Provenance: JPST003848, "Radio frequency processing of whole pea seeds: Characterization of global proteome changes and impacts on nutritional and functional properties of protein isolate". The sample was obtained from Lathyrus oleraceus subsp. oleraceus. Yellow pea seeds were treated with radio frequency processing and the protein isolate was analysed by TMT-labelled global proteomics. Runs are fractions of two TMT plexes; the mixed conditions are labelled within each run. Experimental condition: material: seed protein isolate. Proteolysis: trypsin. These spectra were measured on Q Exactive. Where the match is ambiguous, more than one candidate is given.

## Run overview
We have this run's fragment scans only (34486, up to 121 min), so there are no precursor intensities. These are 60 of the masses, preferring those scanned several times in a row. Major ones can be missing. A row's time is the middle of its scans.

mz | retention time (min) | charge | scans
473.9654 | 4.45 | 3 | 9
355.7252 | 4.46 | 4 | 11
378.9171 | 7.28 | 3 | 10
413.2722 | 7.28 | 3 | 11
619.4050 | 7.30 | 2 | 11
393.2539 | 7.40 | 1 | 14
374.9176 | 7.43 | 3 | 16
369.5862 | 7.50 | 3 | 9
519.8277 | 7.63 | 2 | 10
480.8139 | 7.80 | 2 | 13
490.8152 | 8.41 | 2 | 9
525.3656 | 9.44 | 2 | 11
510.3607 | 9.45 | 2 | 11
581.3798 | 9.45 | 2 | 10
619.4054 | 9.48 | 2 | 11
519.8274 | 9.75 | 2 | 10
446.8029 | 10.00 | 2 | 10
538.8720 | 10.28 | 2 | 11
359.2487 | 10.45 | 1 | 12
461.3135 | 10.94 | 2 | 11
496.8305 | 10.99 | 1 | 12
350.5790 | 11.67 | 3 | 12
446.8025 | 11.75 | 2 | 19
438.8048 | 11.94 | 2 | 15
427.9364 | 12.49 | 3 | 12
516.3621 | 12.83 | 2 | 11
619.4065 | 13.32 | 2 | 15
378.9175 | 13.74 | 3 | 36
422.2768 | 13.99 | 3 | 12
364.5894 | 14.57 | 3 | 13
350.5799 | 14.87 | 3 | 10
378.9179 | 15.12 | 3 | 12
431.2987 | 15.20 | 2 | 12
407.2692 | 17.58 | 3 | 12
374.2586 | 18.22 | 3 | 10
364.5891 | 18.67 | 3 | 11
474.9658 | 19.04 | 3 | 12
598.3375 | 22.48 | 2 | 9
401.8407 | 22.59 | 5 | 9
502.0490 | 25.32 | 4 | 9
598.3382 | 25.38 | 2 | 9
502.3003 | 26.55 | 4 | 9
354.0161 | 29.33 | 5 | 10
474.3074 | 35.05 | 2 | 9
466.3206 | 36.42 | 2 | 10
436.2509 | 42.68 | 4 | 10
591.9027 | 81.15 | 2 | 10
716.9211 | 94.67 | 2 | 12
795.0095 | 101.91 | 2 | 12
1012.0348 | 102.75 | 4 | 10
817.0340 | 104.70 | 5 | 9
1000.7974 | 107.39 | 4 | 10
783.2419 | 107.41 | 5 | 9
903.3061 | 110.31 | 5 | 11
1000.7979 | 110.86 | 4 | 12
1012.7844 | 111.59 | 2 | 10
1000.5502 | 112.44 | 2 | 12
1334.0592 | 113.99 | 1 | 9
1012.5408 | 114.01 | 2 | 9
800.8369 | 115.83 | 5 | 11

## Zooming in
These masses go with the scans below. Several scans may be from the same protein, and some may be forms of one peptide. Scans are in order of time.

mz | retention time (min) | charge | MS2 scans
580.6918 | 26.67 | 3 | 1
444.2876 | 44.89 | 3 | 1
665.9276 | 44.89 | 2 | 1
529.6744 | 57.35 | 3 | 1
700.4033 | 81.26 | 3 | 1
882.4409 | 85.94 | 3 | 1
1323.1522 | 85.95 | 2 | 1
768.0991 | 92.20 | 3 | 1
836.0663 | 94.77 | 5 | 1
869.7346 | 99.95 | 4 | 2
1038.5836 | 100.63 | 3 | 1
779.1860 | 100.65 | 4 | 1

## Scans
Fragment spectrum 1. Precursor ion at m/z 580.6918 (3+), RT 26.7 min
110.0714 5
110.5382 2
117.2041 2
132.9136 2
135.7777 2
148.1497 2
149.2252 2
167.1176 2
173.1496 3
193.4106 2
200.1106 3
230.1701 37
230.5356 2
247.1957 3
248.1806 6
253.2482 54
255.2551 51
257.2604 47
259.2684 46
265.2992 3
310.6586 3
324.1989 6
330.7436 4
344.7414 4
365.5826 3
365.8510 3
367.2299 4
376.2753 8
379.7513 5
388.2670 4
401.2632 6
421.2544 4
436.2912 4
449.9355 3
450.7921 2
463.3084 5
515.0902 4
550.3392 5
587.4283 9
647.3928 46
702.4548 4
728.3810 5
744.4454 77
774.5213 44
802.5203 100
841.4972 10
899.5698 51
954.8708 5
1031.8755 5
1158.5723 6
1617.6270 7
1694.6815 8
Peaks accounted for: 376.2753 [y1 +K(+229.16)], 463.3084 [y2 +S], 550.3392 [y3 +S], 647.3928 [y4 +P], 324.1989 [y4²⁺], 744.4454 [y5 +P], 841.4972 [y6 +P], 421.2544 [y6²⁺], 587.4283 [b1 +(+229.16)-K(+229.16)], 344.7414 [b2²⁺ +T], 802.5203 [b3 +N], 899.5698 [b4 +P], 774.5213 [a3], 230.1701 [intact tag]
Top candidate: (+229.16)-K(+229.16)TNPPPPSSK(+229.16)
Certainty: very high
Next best: none
Protein: RRM domain-containing protein (KIW84_011376, A0A9D5BER9)

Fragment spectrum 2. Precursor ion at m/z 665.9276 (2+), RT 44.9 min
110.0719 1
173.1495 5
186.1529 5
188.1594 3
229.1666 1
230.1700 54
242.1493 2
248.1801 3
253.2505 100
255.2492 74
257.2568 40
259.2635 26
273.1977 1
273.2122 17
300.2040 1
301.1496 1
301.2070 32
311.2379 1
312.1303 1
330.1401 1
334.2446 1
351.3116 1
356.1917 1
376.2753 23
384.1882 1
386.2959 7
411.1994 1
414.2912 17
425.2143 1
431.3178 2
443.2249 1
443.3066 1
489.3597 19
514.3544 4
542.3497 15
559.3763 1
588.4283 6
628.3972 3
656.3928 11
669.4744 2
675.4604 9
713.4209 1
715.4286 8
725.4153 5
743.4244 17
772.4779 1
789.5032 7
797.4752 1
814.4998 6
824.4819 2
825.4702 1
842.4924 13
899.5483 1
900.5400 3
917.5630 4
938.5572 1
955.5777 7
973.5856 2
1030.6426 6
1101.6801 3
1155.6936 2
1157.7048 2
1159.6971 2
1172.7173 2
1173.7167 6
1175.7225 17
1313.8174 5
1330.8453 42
Peaks accounted for: 376.2753 [y1 +K(+229.16)], 489.3597 [y2 +L], 588.4283 [y3 +V], 675.4604 [y4 +S], 789.5032 [y5 +N], 917.5630 [y6 +Q], 1030.6426 [y7 +L], 301.2070 [b1 +(+229.16)-A], 414.2912 [b2 +L], 542.3497 [b3 +Q], 656.3928 [b4 +N], 743.4244 [b5 +S], 842.4924 [b6 +V], 955.5777 [b7 +L], 772.4779 [y5-NH3], 899.5483 [y6-H2O], 900.5400 [y6-NH3], 725.4153 [b5-H2O], 824.4819 [b6-H2O], 825.4702 [b6-NH3], 938.5572 [b7-NH3], 273.2122 [a1], 386.2959 [a2], 514.3544 [a3], 628.3972 [a4], 715.4286 [a5], 814.4998 [a6], 1330.8453 [precursor], 301.1496 [internal NSV], 312.1303 [internal QNS-H2O], 330.1401 [internal QNS], 356.1917 [internal LQN], 443.2249 [internal LQNS], 230.1700 [intact tag]
Top candidate: (+229.16)-ALQNSVLK(+229.16)
Certainty: very high
Next best: none
Protein: Fructose-bisphosphate aldolase (KIW84_065976, A0A9D4WGV9)

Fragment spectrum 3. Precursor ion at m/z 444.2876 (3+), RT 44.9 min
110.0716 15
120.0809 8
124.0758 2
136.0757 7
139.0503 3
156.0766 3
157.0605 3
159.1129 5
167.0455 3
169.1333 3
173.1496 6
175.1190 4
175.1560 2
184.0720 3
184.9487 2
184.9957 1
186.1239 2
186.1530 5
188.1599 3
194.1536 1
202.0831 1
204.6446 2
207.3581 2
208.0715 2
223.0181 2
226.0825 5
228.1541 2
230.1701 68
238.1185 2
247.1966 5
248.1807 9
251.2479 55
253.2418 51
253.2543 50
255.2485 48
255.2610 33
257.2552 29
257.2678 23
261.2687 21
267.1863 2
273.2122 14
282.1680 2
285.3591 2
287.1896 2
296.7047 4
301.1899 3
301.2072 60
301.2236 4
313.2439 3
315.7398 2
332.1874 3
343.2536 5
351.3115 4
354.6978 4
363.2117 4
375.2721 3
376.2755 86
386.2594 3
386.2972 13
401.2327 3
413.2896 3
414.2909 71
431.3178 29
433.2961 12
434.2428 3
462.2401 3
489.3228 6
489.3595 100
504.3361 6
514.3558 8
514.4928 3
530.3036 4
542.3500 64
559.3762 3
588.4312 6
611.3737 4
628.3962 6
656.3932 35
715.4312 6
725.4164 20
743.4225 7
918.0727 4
Same neutral mass as scan 2, at another charge and at about the same time. Recurring here: scan 2's b1, b2, b3, b4, b5, y1, y2 and y3.
Peaks accounted for: 376.2755 [y1 +K(+229.16)], 489.3595 [y2 +L], 588.4312 [y3 +V], 301.2072 [b1 +(+229.16)-A], 414.2909 [b2 +L], 542.3500 [b3 +Q], 656.3932 [b4 +N], 743.4225 [b5 +S], 725.4164 [b5-H2O], 273.2122 [a1], 386.2972 [a2], 514.3558 [a3], 628.3962 [a4], 715.4312 [a5], 184.0720 [internal NS-H2O], 202.0831 [internal NS], 230.1701 [intact tag]
Top candidate: (+229.16)-ALQNSVLK(+229.16)
Certainty: very high
Next best: none
Protein: Fructose-bisphosphate aldolase (KIW84_065976, A0A9D4WGV9)

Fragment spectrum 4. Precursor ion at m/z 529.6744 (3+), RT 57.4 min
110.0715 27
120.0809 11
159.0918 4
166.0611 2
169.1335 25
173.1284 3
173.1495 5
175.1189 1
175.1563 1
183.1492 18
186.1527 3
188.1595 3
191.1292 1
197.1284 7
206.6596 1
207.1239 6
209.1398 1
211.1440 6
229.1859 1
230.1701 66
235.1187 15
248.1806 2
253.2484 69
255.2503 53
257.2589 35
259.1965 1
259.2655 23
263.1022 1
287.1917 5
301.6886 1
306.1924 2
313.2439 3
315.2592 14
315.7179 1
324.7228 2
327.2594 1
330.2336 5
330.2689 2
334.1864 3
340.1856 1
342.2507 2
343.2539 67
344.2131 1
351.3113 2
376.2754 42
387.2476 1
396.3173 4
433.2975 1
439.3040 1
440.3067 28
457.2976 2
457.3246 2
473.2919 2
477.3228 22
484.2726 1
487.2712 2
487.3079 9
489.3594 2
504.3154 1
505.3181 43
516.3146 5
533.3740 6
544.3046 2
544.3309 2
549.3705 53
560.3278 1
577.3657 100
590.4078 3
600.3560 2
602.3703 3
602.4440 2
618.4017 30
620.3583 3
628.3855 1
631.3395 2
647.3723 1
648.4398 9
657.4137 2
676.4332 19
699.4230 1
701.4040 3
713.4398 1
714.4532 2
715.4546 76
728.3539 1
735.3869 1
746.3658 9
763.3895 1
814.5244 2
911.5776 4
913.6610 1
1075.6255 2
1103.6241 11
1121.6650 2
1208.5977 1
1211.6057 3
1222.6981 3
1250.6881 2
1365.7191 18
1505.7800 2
Peaks accounted for: 376.2754 [y1 +K(+229.16)], 505.3181 [y2 +E], 618.4017 [y3 +L], 715.4546 [y4 +P], 814.5244 [y5 +V], 911.5776 [y6 +P], 343.2539 [b1 +(+229.16)-L], 440.3067 [b2 +P], 577.3657 [b3 +H], 676.4332 [b4 +V], 387.2476 [b5²⁺ +P], 487.3079 [y2-H2O], 315.2592 [a1], 549.3705 [a3], 648.4398 [a4], 169.1335 [internal VP-CO], 183.1492 [internal PL-CO], 197.1284 [internal VP], 207.1239 [internal PH-CO], 211.1440 [internal PL], 235.1187 [internal PH], 334.1864 [internal PHV], 340.1856 [internal PLE], 110.0715 [immonium H], 230.1701 [intact tag]
Top candidate: (+229.16)-LPHVPVPLEK(+229.16)
Certainty: very high
Next best: none
Protein: 4-hydroxy-tetrahydrodipicolinate synthase (KIW84_044989, A0A9D4XHV2)

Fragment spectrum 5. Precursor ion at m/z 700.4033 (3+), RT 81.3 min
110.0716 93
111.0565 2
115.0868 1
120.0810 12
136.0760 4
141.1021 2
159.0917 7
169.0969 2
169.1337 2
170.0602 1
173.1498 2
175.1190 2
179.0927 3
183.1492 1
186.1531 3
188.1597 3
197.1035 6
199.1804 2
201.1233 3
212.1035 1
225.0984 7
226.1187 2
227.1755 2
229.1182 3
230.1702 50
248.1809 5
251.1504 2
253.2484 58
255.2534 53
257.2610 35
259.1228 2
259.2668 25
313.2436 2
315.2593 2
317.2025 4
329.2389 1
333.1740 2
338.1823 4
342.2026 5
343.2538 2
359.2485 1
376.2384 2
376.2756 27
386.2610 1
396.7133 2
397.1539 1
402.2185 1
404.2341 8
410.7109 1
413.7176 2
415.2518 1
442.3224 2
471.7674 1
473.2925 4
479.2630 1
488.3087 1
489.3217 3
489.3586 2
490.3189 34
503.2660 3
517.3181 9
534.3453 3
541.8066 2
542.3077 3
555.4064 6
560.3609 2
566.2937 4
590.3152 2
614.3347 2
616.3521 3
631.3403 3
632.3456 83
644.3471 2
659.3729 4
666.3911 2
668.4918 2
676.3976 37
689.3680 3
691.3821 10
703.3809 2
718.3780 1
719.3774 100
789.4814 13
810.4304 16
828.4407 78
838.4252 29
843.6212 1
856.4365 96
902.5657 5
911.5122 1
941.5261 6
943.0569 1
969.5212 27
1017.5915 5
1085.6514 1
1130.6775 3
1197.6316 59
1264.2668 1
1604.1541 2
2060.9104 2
Peaks accounted for: 376.2756 [y1 +K(+229.16)], 490.3189 [y2 +N], 676.3976 [y3 +W], 789.4814 [y4 +L], 902.5657 [y5 +L], 1017.5915 [y6 +D], 1130.6775 [y7 +L], 317.2025 [b1 +(+229.16)-S], 404.2341 [b2 +S], 517.3181 [b3 +L], 632.3456 [b4 +D], 719.3774 [b5 +S], 856.4365 [b6 +H], 969.5212 [b7 +L], 541.8066 [b8²⁺ +L], 1197.6316 [b9 +D], 359.2485 [y1-NH3], 473.2925 [y2-NH3], 659.3729 [y3-NH3], 614.3347 [b4-H2O], 838.4252 [b6-H2O], 590.3152 [b9-H2O²⁺], 376.2384 [a2], 489.3217 [a3], 691.3821 [a5], 828.4407 [a6], 941.5261 [a7], 197.1035 [internal SH-CO], 199.1804 [internal LL-CO], 201.1233 [internal SL], 225.0984 [internal SH], 227.1755 [internal LL], 229.1182 [internal LD], 251.1504 [internal HL], 338.1823 [internal SHL], 342.2026 [internal LLD], 479.2630 [internal HLLD], 110.0716 [immonium H], 159.0917 [immonium W], 230.1702 [intact tag]
Top candidate: (+229.16)-SSLDSHLLDLLWNK(+229.16)
Certainty: very high
Next best: none
Protein: Proteasome regulatory particle subunit RPN11 (KIW84_050903, A0A9D4WMK4)

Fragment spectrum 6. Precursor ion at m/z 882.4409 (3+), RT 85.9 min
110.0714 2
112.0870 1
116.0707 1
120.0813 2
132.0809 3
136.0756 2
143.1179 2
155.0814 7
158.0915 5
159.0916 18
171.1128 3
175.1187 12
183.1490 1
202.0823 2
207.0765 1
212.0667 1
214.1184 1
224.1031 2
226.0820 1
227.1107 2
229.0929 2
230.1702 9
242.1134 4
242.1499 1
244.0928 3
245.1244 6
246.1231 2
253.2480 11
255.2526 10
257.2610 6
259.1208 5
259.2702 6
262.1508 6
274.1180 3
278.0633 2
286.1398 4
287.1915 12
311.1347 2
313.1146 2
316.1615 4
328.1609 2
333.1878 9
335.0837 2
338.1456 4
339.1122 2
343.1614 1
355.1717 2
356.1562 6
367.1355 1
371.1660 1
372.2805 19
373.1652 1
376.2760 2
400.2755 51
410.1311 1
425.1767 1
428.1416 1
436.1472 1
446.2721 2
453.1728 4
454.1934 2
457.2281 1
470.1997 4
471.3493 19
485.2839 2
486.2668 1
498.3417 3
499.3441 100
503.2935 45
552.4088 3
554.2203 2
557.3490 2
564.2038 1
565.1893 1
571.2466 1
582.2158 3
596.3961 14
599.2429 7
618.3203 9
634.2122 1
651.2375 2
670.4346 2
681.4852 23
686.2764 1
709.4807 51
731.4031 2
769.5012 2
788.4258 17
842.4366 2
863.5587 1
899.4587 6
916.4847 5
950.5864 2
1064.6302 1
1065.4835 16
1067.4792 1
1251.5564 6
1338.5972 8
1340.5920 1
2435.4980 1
Peaks accounted for: 175.1187 [y1 +R], 262.1508 [y2 +S], 333.1878 [y3 +A], 446.2721 [y4 +L], 503.2935 [y5 +G], 618.3203 [y6 +D], 731.4031 [y7 +L], 788.4258 [y8 +G], 916.4847 [y9 +Q], 1065.4835 [y10 +C[+45.9877]], 1251.5564 [y11 +W], 1338.5972 [y12 +S], 287.1915 [b1 +[+229.1629]-G], 400.2755 [b2 +L], 499.3441 [b3 +V], 596.3961 [b4 +P], 709.4807 [b5 +L], 863.5587 [b7 +PG], 950.5864 [b8 +S], 1064.6302 [b9 +N], 158.0915 [y1-NH3], 245.1244 [y2-NH3], 316.1615 [y3-NH3], 485.2839 [y5-H2O], 486.2668 [y5-NH3], 899.4587 [y9-NH3], 372.2805 [a2], 471.3493 [a3], 681.4852 [a5], 143.1179 [internal GL-CO], 155.0814 [internal PG], 171.1128 [internal GL], 202.0823 [internal SN], 224.1031 [internal PGS-H2O], 226.0820 [internal NE-H2O], 229.0929 [internal NN], 242.1134 [internal PGS], 242.1499 [internal GLA], 244.0928 [internal NE], 246.1231 [internal SW-CO], 274.1180 [internal SW], 278.0633 [internal C[+45.9877]Q], 286.1398 [internal GLD], 335.0837 [internal C[+45.9877]QG], 343.1614 [internal GLDG], 356.1562 [internal PGSN], 470.1997 [internal PGSNN], 599.2429 [internal PGSNNE], 112.0870 [immonium R-NH3], 159.0916 [immonium W], 230.1702 [intact tag]
Top candidate: [+229.1629]-GLVPLPGSNNESWC[+45.9877]QGLDGLASR
Certainty: high
Next best: none
Protein: Fructose-bisphosphate aldolase (KIW84_065976, A0A9D4WGV9)

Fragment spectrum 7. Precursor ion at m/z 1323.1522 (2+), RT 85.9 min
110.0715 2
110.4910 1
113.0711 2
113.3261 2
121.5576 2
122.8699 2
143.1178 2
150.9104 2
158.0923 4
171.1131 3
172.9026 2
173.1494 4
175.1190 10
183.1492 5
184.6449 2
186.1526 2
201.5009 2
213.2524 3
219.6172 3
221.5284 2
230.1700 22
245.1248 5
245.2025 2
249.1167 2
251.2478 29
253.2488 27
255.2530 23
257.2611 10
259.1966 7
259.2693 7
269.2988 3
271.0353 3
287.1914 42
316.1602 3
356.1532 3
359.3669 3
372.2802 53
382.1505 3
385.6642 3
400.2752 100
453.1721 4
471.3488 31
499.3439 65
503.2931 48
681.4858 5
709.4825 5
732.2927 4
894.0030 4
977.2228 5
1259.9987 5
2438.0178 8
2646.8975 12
Same neutral mass as scan 6, at another charge and at about the same time. The peaks in common include that scan's b1, b2, b3, b5, y1 and y5.
Peaks accounted for: 175.1190 [y1 +R], 503.2931 [y5], 287.1914 [b1 +[+229.1629]-G], 400.2752 [b2 +L], 499.3439 [b3 +V], 709.4825 [b5 +PL], 158.0923 [y1-NH3], 245.1248 [y2-NH3], 316.1602 [y3-NH3], 259.1966 [a1], 372.2802 [a2], 471.3488 [a3], 681.4858 [a5], 143.1178 [internal GL-CO], 171.1131 [internal GL], 356.1532 [internal PGSN], 230.1700 [intact tag]
Top candidate: [+229.1629]-GLVPLPGSNNESWC[+45.9877]QGLDGLASR
Certainty: high
Next best: none
Protein: Fructose-bisphosphate aldolase (KIW84_065976, A0A9D4WGV9)

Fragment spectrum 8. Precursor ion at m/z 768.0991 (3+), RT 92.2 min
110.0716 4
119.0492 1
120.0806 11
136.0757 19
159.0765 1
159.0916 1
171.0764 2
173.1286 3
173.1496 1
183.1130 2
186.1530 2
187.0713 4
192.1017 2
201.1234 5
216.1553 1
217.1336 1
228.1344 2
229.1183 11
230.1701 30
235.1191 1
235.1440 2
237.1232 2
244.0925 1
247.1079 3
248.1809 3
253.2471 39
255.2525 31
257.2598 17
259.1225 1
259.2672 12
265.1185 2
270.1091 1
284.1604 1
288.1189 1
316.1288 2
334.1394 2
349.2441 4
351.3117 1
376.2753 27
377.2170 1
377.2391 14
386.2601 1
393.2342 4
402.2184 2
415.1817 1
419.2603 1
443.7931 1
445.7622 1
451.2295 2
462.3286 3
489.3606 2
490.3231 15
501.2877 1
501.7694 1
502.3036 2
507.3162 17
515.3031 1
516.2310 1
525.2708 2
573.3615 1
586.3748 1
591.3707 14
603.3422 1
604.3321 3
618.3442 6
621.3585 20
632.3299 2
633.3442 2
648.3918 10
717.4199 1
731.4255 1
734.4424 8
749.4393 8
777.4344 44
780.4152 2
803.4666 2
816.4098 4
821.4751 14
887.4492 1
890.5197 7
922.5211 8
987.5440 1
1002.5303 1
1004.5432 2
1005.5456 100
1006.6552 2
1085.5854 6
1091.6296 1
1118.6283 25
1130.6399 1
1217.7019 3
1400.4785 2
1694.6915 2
Peaks accounted for: 376.2753 [y1 +K(+229.16)], 507.3162 [y2 +M], 621.3585 [y3 +N], 734.4424 [y4 +L], 821.4751 [y5 +S], 922.5211 [y6 +T], 1085.5854 [y7 +Y], 377.2391 [b1 +(+229.16)-F], 490.3231 [b2 +I], 591.3707 [b3 +T], 648.3918 [b4 +G], 777.4344 [b5 +E], 890.5197 [b6 +L], 1005.5456 [b7 +D], 1118.6283 [b8 +L], 1217.7019 [b9 +V], 604.3321 [y3-NH3], 717.4199 [y4-NH3], 803.4666 [y5-H2O], 573.3615 [b3-H2O], 987.5440 [b7-H2O], 349.2441 [a1], 462.3286 [a2], 749.4393 [a5], 159.0765 [internal TG], 173.1286 [internal SL-CO], 183.1130 [internal SL-H2O], 187.0713 [internal GE], 201.1234 [internal SL], 228.1344 [internal LN], 229.1183 [internal LD], 237.1232 [internal YT-CO], 247.1079 [internal YT-H2O], 265.1185 [internal YT], 270.1091 [internal TGE-H2O], 288.1189 [internal TGE], 415.1817 [internal GELD], 120.0806 [immonium F], 136.0757 [immonium Y], 230.1701 [intact tag]
Top candidate: (+229.16)-FITGELDLVYTSLNMK(+229.16)
Certainty: very high
Next best: none
Protein: soluble epoxide hydrolase (KIW84_030581, A0A9D4XQU0)

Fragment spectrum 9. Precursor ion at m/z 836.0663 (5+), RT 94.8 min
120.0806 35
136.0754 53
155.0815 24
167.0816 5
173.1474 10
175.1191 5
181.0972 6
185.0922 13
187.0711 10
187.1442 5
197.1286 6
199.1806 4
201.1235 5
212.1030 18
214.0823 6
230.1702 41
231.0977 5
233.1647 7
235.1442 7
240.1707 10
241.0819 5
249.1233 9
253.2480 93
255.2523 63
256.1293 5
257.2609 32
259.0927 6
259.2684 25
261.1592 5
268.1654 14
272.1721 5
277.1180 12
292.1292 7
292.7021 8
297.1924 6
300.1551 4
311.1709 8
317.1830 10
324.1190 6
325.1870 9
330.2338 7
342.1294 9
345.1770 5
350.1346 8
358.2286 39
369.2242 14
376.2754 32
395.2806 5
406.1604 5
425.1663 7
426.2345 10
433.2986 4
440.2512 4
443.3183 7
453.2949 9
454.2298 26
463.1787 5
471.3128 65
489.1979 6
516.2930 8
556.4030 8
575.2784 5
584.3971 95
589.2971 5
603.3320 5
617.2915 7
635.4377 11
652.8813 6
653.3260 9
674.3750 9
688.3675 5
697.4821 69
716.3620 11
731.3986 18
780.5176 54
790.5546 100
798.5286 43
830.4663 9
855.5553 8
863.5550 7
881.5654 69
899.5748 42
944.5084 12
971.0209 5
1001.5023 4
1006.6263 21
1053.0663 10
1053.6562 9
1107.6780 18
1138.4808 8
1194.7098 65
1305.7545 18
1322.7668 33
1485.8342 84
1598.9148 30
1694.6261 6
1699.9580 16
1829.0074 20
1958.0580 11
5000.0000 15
Peaks accounted for: 376.2754 [y1 +K(+229.16)], 790.5546 [y3 +GK(+229.16)], 453.2949 [y4²⁺ +D], 1006.6263 [y5 +T], 1107.6780 [y6 +T], 1194.7098 [y7 +S], 1322.7668 [y8 +Q], 1485.8342 [y9 +Y], 1598.9148 [y10 +L], 1699.9580 [y11 +T], 1829.0074 [y12 +E], 1958.0580 [y13 +E], 1053.0663 [y14²⁺ +F], 358.2286 [b1 +(+229.16)-Q], 471.3128 [b2 +L], 584.3971 [b3 +L], 697.4821 [b4 +L], 798.5286 [b5 +T], 899.5748 [b6 +T], 1053.6562 [b8 +PG], 652.8813 [y8-H2O²⁺], 971.0209 [y13-NH3²⁺], 780.5176 [b5-H2O], 881.5654 [b6-H2O], 330.2338 [a1], 443.3183 [a2], 556.4030 [a3], 155.0815 [internal PG], 187.0711 [internal GE], 201.1235 [internal SI], 231.0977 [internal ET], 233.1647 [internal LF-CO], 241.0819 [internal EE-H2O], 249.1233 [internal FE-CO], 256.1293 [internal TPG], 259.0927 [internal EE], 261.1592 [internal LF], 268.1654 [internal PGL], 277.1180 [internal FE], 292.1292 [internal YQ], 300.1551 [internal TTP], 325.1870 [internal PGLG], 345.1770 [internal SGSI], 350.1346 [internal GEY], 406.1604 [internal FEE], 454.2298 [internal PGLGE], 617.2915 [internal PGLGEY], 120.0806 [immonium F], 136.0754 [immonium Y], 230.1702 [intact tag]
Top candidate: (+229.16)-QLLLTTPGLGEYVSGSILFEETLYQSTTDGK(+229.16)K(+229.16)
Certainty: very high
Next best: none
Protein: Fructose-bisphosphate aldolase (KIW84_065976, A0A9D4WGV9)

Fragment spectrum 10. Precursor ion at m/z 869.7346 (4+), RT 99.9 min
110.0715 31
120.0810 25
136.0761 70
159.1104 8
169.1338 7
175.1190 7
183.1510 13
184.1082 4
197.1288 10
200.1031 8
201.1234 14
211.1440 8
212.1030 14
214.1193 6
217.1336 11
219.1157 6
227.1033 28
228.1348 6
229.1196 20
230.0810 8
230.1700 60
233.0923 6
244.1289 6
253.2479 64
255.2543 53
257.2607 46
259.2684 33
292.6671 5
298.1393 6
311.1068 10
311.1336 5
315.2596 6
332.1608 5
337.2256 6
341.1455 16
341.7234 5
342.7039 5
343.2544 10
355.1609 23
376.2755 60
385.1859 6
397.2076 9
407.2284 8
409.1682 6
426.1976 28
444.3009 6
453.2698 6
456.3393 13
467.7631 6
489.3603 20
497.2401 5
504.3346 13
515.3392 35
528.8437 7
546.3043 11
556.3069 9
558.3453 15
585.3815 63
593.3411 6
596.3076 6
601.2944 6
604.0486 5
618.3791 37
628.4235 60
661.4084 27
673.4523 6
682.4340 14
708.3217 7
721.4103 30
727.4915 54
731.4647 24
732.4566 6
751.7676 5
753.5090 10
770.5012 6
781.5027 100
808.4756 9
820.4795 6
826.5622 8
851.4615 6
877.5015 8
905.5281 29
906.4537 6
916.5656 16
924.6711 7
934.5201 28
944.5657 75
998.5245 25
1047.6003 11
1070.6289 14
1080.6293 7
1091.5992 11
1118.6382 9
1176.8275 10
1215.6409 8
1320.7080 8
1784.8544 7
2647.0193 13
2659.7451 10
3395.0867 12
Peaks accounted for: 376.2755 [y1 +K(+229.16)], 489.3603 [y2 +I], 661.4084 [y4 +GD], 808.4756 [y5 +F], 905.5281 [y6 +P], 453.2698 [y6²⁺], 558.3453 [b3 +(+229.16)-NTL], 721.4103 [b4 +Y], 820.4795 [b5 +V], 877.5015 [b6 +G], 934.5201 [b7 +G], 1047.6003 [b8 +L], 1118.6382 [b9 +A], 214.1193 [internal VGG], 228.1348 [internal GGL], 110.0715 [immonium H], 120.0810 [immonium F], 136.0761 [immonium Y], 230.1700 [intact tag]
Top candidate: (+229.16)-NTLYVGGLAEEVNESILHAAFIPFGDIK(+229.16)
Certainty: high
Next best: none
Protein: RRM domain-containing protein (KIW84_023863, A0A9D5BBP0)
Probably mixed in: (+229.16)-LLEPVYM(+15.99)VEIQAPEQALGGIYSVLNQK(+229.16) (4+, m/z 869.99): 456.3393 [b2], 504.3346 [y2], 585.3815 [b3], 618.3791 [y3], 682.4340 [b4], 731.4647 [y4], 781.5027 [b5], 944.5657 [b6], 1080.6293 [y7], 1091.5992 [b7]

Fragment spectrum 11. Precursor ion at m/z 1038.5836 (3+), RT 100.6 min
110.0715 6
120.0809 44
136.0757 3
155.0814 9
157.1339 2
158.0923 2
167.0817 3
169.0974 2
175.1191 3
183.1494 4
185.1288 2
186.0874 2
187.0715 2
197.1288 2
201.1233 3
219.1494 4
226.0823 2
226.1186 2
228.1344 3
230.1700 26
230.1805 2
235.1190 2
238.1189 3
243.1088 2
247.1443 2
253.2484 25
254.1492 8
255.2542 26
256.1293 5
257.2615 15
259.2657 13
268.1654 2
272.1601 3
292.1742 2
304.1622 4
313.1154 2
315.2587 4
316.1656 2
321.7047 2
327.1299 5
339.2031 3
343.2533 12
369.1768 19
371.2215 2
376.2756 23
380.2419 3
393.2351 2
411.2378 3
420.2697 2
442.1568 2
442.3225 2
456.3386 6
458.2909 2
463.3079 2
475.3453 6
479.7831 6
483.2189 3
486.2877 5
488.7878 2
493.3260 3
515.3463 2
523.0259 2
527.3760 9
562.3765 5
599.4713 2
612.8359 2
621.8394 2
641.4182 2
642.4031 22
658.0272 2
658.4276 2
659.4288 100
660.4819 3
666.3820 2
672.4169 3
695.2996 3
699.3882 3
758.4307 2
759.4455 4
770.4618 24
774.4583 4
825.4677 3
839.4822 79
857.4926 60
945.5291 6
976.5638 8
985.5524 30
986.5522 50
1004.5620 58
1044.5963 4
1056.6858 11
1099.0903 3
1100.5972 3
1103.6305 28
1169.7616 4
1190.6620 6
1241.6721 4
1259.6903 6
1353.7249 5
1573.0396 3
Peaks accounted for: 376.2756 [y1 +K(+229.16)], 475.3453 [y2 +V], 562.3765 [y3 +S], 659.4288 [y4 +P], 774.4583 [y5 +D], 985.5524 [y7 +PN], 1353.7249 [y11], 343.2533 [b1 +(+229.16)-L], 456.3386 [b2 +L], 527.3760 [b3 +A], 642.4031 [b4 +D], 770.4618 [b5 +Q], 857.4926 [b6 +S], 1004.5620 [b7 +F], 1103.6305 [b8 +V], 1190.6620 [b9 +S], 641.4182 [y4-H2O], 321.7047 [y4-NH3²⁺], 839.4822 [b6-H2O], 986.5522 [b7-H2O], 1259.6903 [b10-H2O], 315.2587 [a1], 976.5638 [a7], 155.0814 [internal PG], 157.1339 [internal LA-CO], 185.1288 [internal LA], 187.0715 [internal AD], 201.1233 [internal SL], 219.1494 [internal FV-CO], 247.1443 [internal FV], 254.1492 [internal PGV], 268.1654 [internal LPG], 272.1601 [internal LAS], 327.1299 [internal DPN], 369.1768 [internal PGVD], 442.1568 [internal DPND], 120.0809 [immonium F], 230.1700 [intact tag]
Top candidate: (+229.16)-LLADQSFVSSVLASLPGVDPNDPSVK(+229.16)
Certainty: very high
Next best: none
Protein: 26S proteasome non-ATPase regulatory subunit 4 homolog (KIW84_024465, A0A9D5B9E2)

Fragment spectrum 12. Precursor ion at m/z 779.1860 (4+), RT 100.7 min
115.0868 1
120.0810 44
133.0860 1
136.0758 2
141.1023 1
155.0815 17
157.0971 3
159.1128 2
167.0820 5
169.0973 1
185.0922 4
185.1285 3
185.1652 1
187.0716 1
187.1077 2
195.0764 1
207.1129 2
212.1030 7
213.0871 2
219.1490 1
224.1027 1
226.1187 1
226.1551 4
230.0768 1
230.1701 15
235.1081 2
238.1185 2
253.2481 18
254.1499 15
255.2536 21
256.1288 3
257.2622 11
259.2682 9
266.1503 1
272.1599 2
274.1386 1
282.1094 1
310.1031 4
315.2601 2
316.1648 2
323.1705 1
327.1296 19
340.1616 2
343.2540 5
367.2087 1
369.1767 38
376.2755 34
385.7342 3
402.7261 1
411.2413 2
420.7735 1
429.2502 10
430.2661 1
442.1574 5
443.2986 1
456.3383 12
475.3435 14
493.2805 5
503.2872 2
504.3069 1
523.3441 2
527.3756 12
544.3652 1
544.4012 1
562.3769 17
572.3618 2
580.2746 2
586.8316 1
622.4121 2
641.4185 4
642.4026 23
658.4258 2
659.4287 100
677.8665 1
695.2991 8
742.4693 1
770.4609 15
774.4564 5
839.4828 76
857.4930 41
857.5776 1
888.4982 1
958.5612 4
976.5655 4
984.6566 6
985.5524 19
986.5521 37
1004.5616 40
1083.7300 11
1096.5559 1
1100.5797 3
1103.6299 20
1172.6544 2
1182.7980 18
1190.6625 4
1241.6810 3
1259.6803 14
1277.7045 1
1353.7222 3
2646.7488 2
The same neutral mass as scan 11, at another charge and at about the same time. Recurring here: scan 11's b9, y1, y2, y3, y4, y5, y7 and y11.
Peaks accounted for: 376.2755 [y1 +K(+229.16)], 475.3435 [y2 +V], 562.3769 [y3 +S], 659.4287 [y4 +P], 774.4564 [y5 +D], 888.4982 [y6 +N], 985.5524 [y7 +P], 493.2805 [y7²⁺], 1100.5797 [y8 +D], 1353.7222 [y11 +PGV], 343.2540 [b1 +(+229.16)-L], 456.3383 [b2 +L], 527.3756 [b3 +A], 642.4026 [b4 +D], 770.4609 [b5 +Q], 857.4930 [b6 +S], 1004.5616 [b7 +F], 1103.6299 [b8 +V], 1190.6625 [b9 +S], 1277.7045 [b10 +S], 544.3652 [y3-H2O], 641.4185 [y4-H2O], 839.4828 [b6-H2O], 986.5521 [b7-H2O], 1259.6803 [b10-H2O], 315.2601 [a1], 742.4693 [a5], 976.5655 [a7], 155.0815 [internal PG], 157.0971 [internal GV], 159.1128 [internal VS-CO], 167.0820 [internal PS-H2O], 169.0973 [internal VS-H2O], 185.0922 [internal PS], 185.1285 [internal LA], 187.0716 [internal AD], 187.1077 [internal VS], 207.1129 [internal SF-CO], 212.1030 [internal PN], 213.0871 [internal DP], 230.0768 [internal ND], 235.1081 [internal SF], 254.1499 [internal PGV], 256.1288 [internal VSS-H2O], 272.1599 [internal LAS], 274.1386 [internal VSS], 327.1296 [internal DPN], 369.1767 [internal PGVD], 442.1574 [internal DPND], 580.2746 [internal PGVDPN], 120.0810 [immonium F], 230.1701 [intact tag]
Top candidate: (+229.16)-LLADQSFVSSVLASLPGVDPNDPSVK(+229.16)
Certainty: very high
Next best: none
Protein: 26S proteasome non-ATPase regulatory subunit 4 homolog (KIW84_024465, A0A9D5B9E2)

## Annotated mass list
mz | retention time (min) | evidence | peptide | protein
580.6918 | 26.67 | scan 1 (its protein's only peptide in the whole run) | (+229.16)-K(+229.16)TNPPPPSSK(+229.16) | RRM domain-containing protein (A0A9D5BER9) (rests on one peptide)
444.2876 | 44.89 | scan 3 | (+229.16)-ALQNSVLK(+229.16) | Fructose-bisphosphate aldolase (A0A9D4WGV9)
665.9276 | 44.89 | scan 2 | (+229.16)-ALQNSVLK(+229.16) | Fructose-bisphosphate aldolase (A0A9D4WGV9)
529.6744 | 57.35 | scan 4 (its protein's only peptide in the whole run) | (+229.16)-LPHVPVPLEK(+229.16) | 4-hydroxy-tetrahydrodipicolinate synthase (A0A9D4XHV2) (rests on one peptide)
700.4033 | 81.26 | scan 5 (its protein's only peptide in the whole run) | (+229.16)-SSLDSHLLDLLWNK(+229.16) | Proteasome regulatory particle subunit RPN11 (A0A9D4WMK4) (rests on one peptide)
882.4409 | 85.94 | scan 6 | [+229.1629]-GLVPLPGSNNESWC[+45.9877]QGLDGLASR | Fructose-bisphosphate aldolase (A0A9D4WGV9)
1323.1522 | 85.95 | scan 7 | [+229.1629]-GLVPLPGSNNESWC[+45.9877]QGLDGLASR | Fructose-bisphosphate aldolase (A0A9D4WGV9)
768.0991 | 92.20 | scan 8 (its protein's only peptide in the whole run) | (+229.16)-FITGELDLVYTSLNMK(+229.16) | soluble epoxide hydrolase (A0A9D4XQU0) (rests on one peptide)
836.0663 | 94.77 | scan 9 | (+229.16)-QLLLTTPGLGEYVSGSILFEETLYQSTTDGK(+229.16)K(+229.16) | Fructose-bisphosphate aldolase (A0A9D4WGV9)
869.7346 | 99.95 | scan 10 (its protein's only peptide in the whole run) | (+229.16)-NTLYVGGLAEEVNESILHAAFIPFGDIK(+229.16) | RRM domain-containing protein (A0A9D5BBP0) (rests on one peptide)
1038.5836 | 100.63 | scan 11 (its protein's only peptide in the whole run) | (+229.16)-LLADQSFVSSVLASLPGVDPNDPSVK(+229.16) | 26S proteasome non-ATPase regulatory subunit 4 homolog (A0A9D5B9E2) (rests on one peptide)
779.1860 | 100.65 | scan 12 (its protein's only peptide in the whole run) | (+229.16)-LLADQSFVSSVLASLPGVDPNDPSVK(+229.16) | 26S proteasome non-ATPase regulatory subunit 4 homolog (A0A9D5B9E2) (rests on one peptide)

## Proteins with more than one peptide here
- Scans 2, 3, 6, 7 and 9: 3 peptides of Fructose-bisphosphate aldolase (KIW84_065976, A0A9D4WGV9). These scans cover residues 92-123, 142-164 and 332-339 of its 390 residues.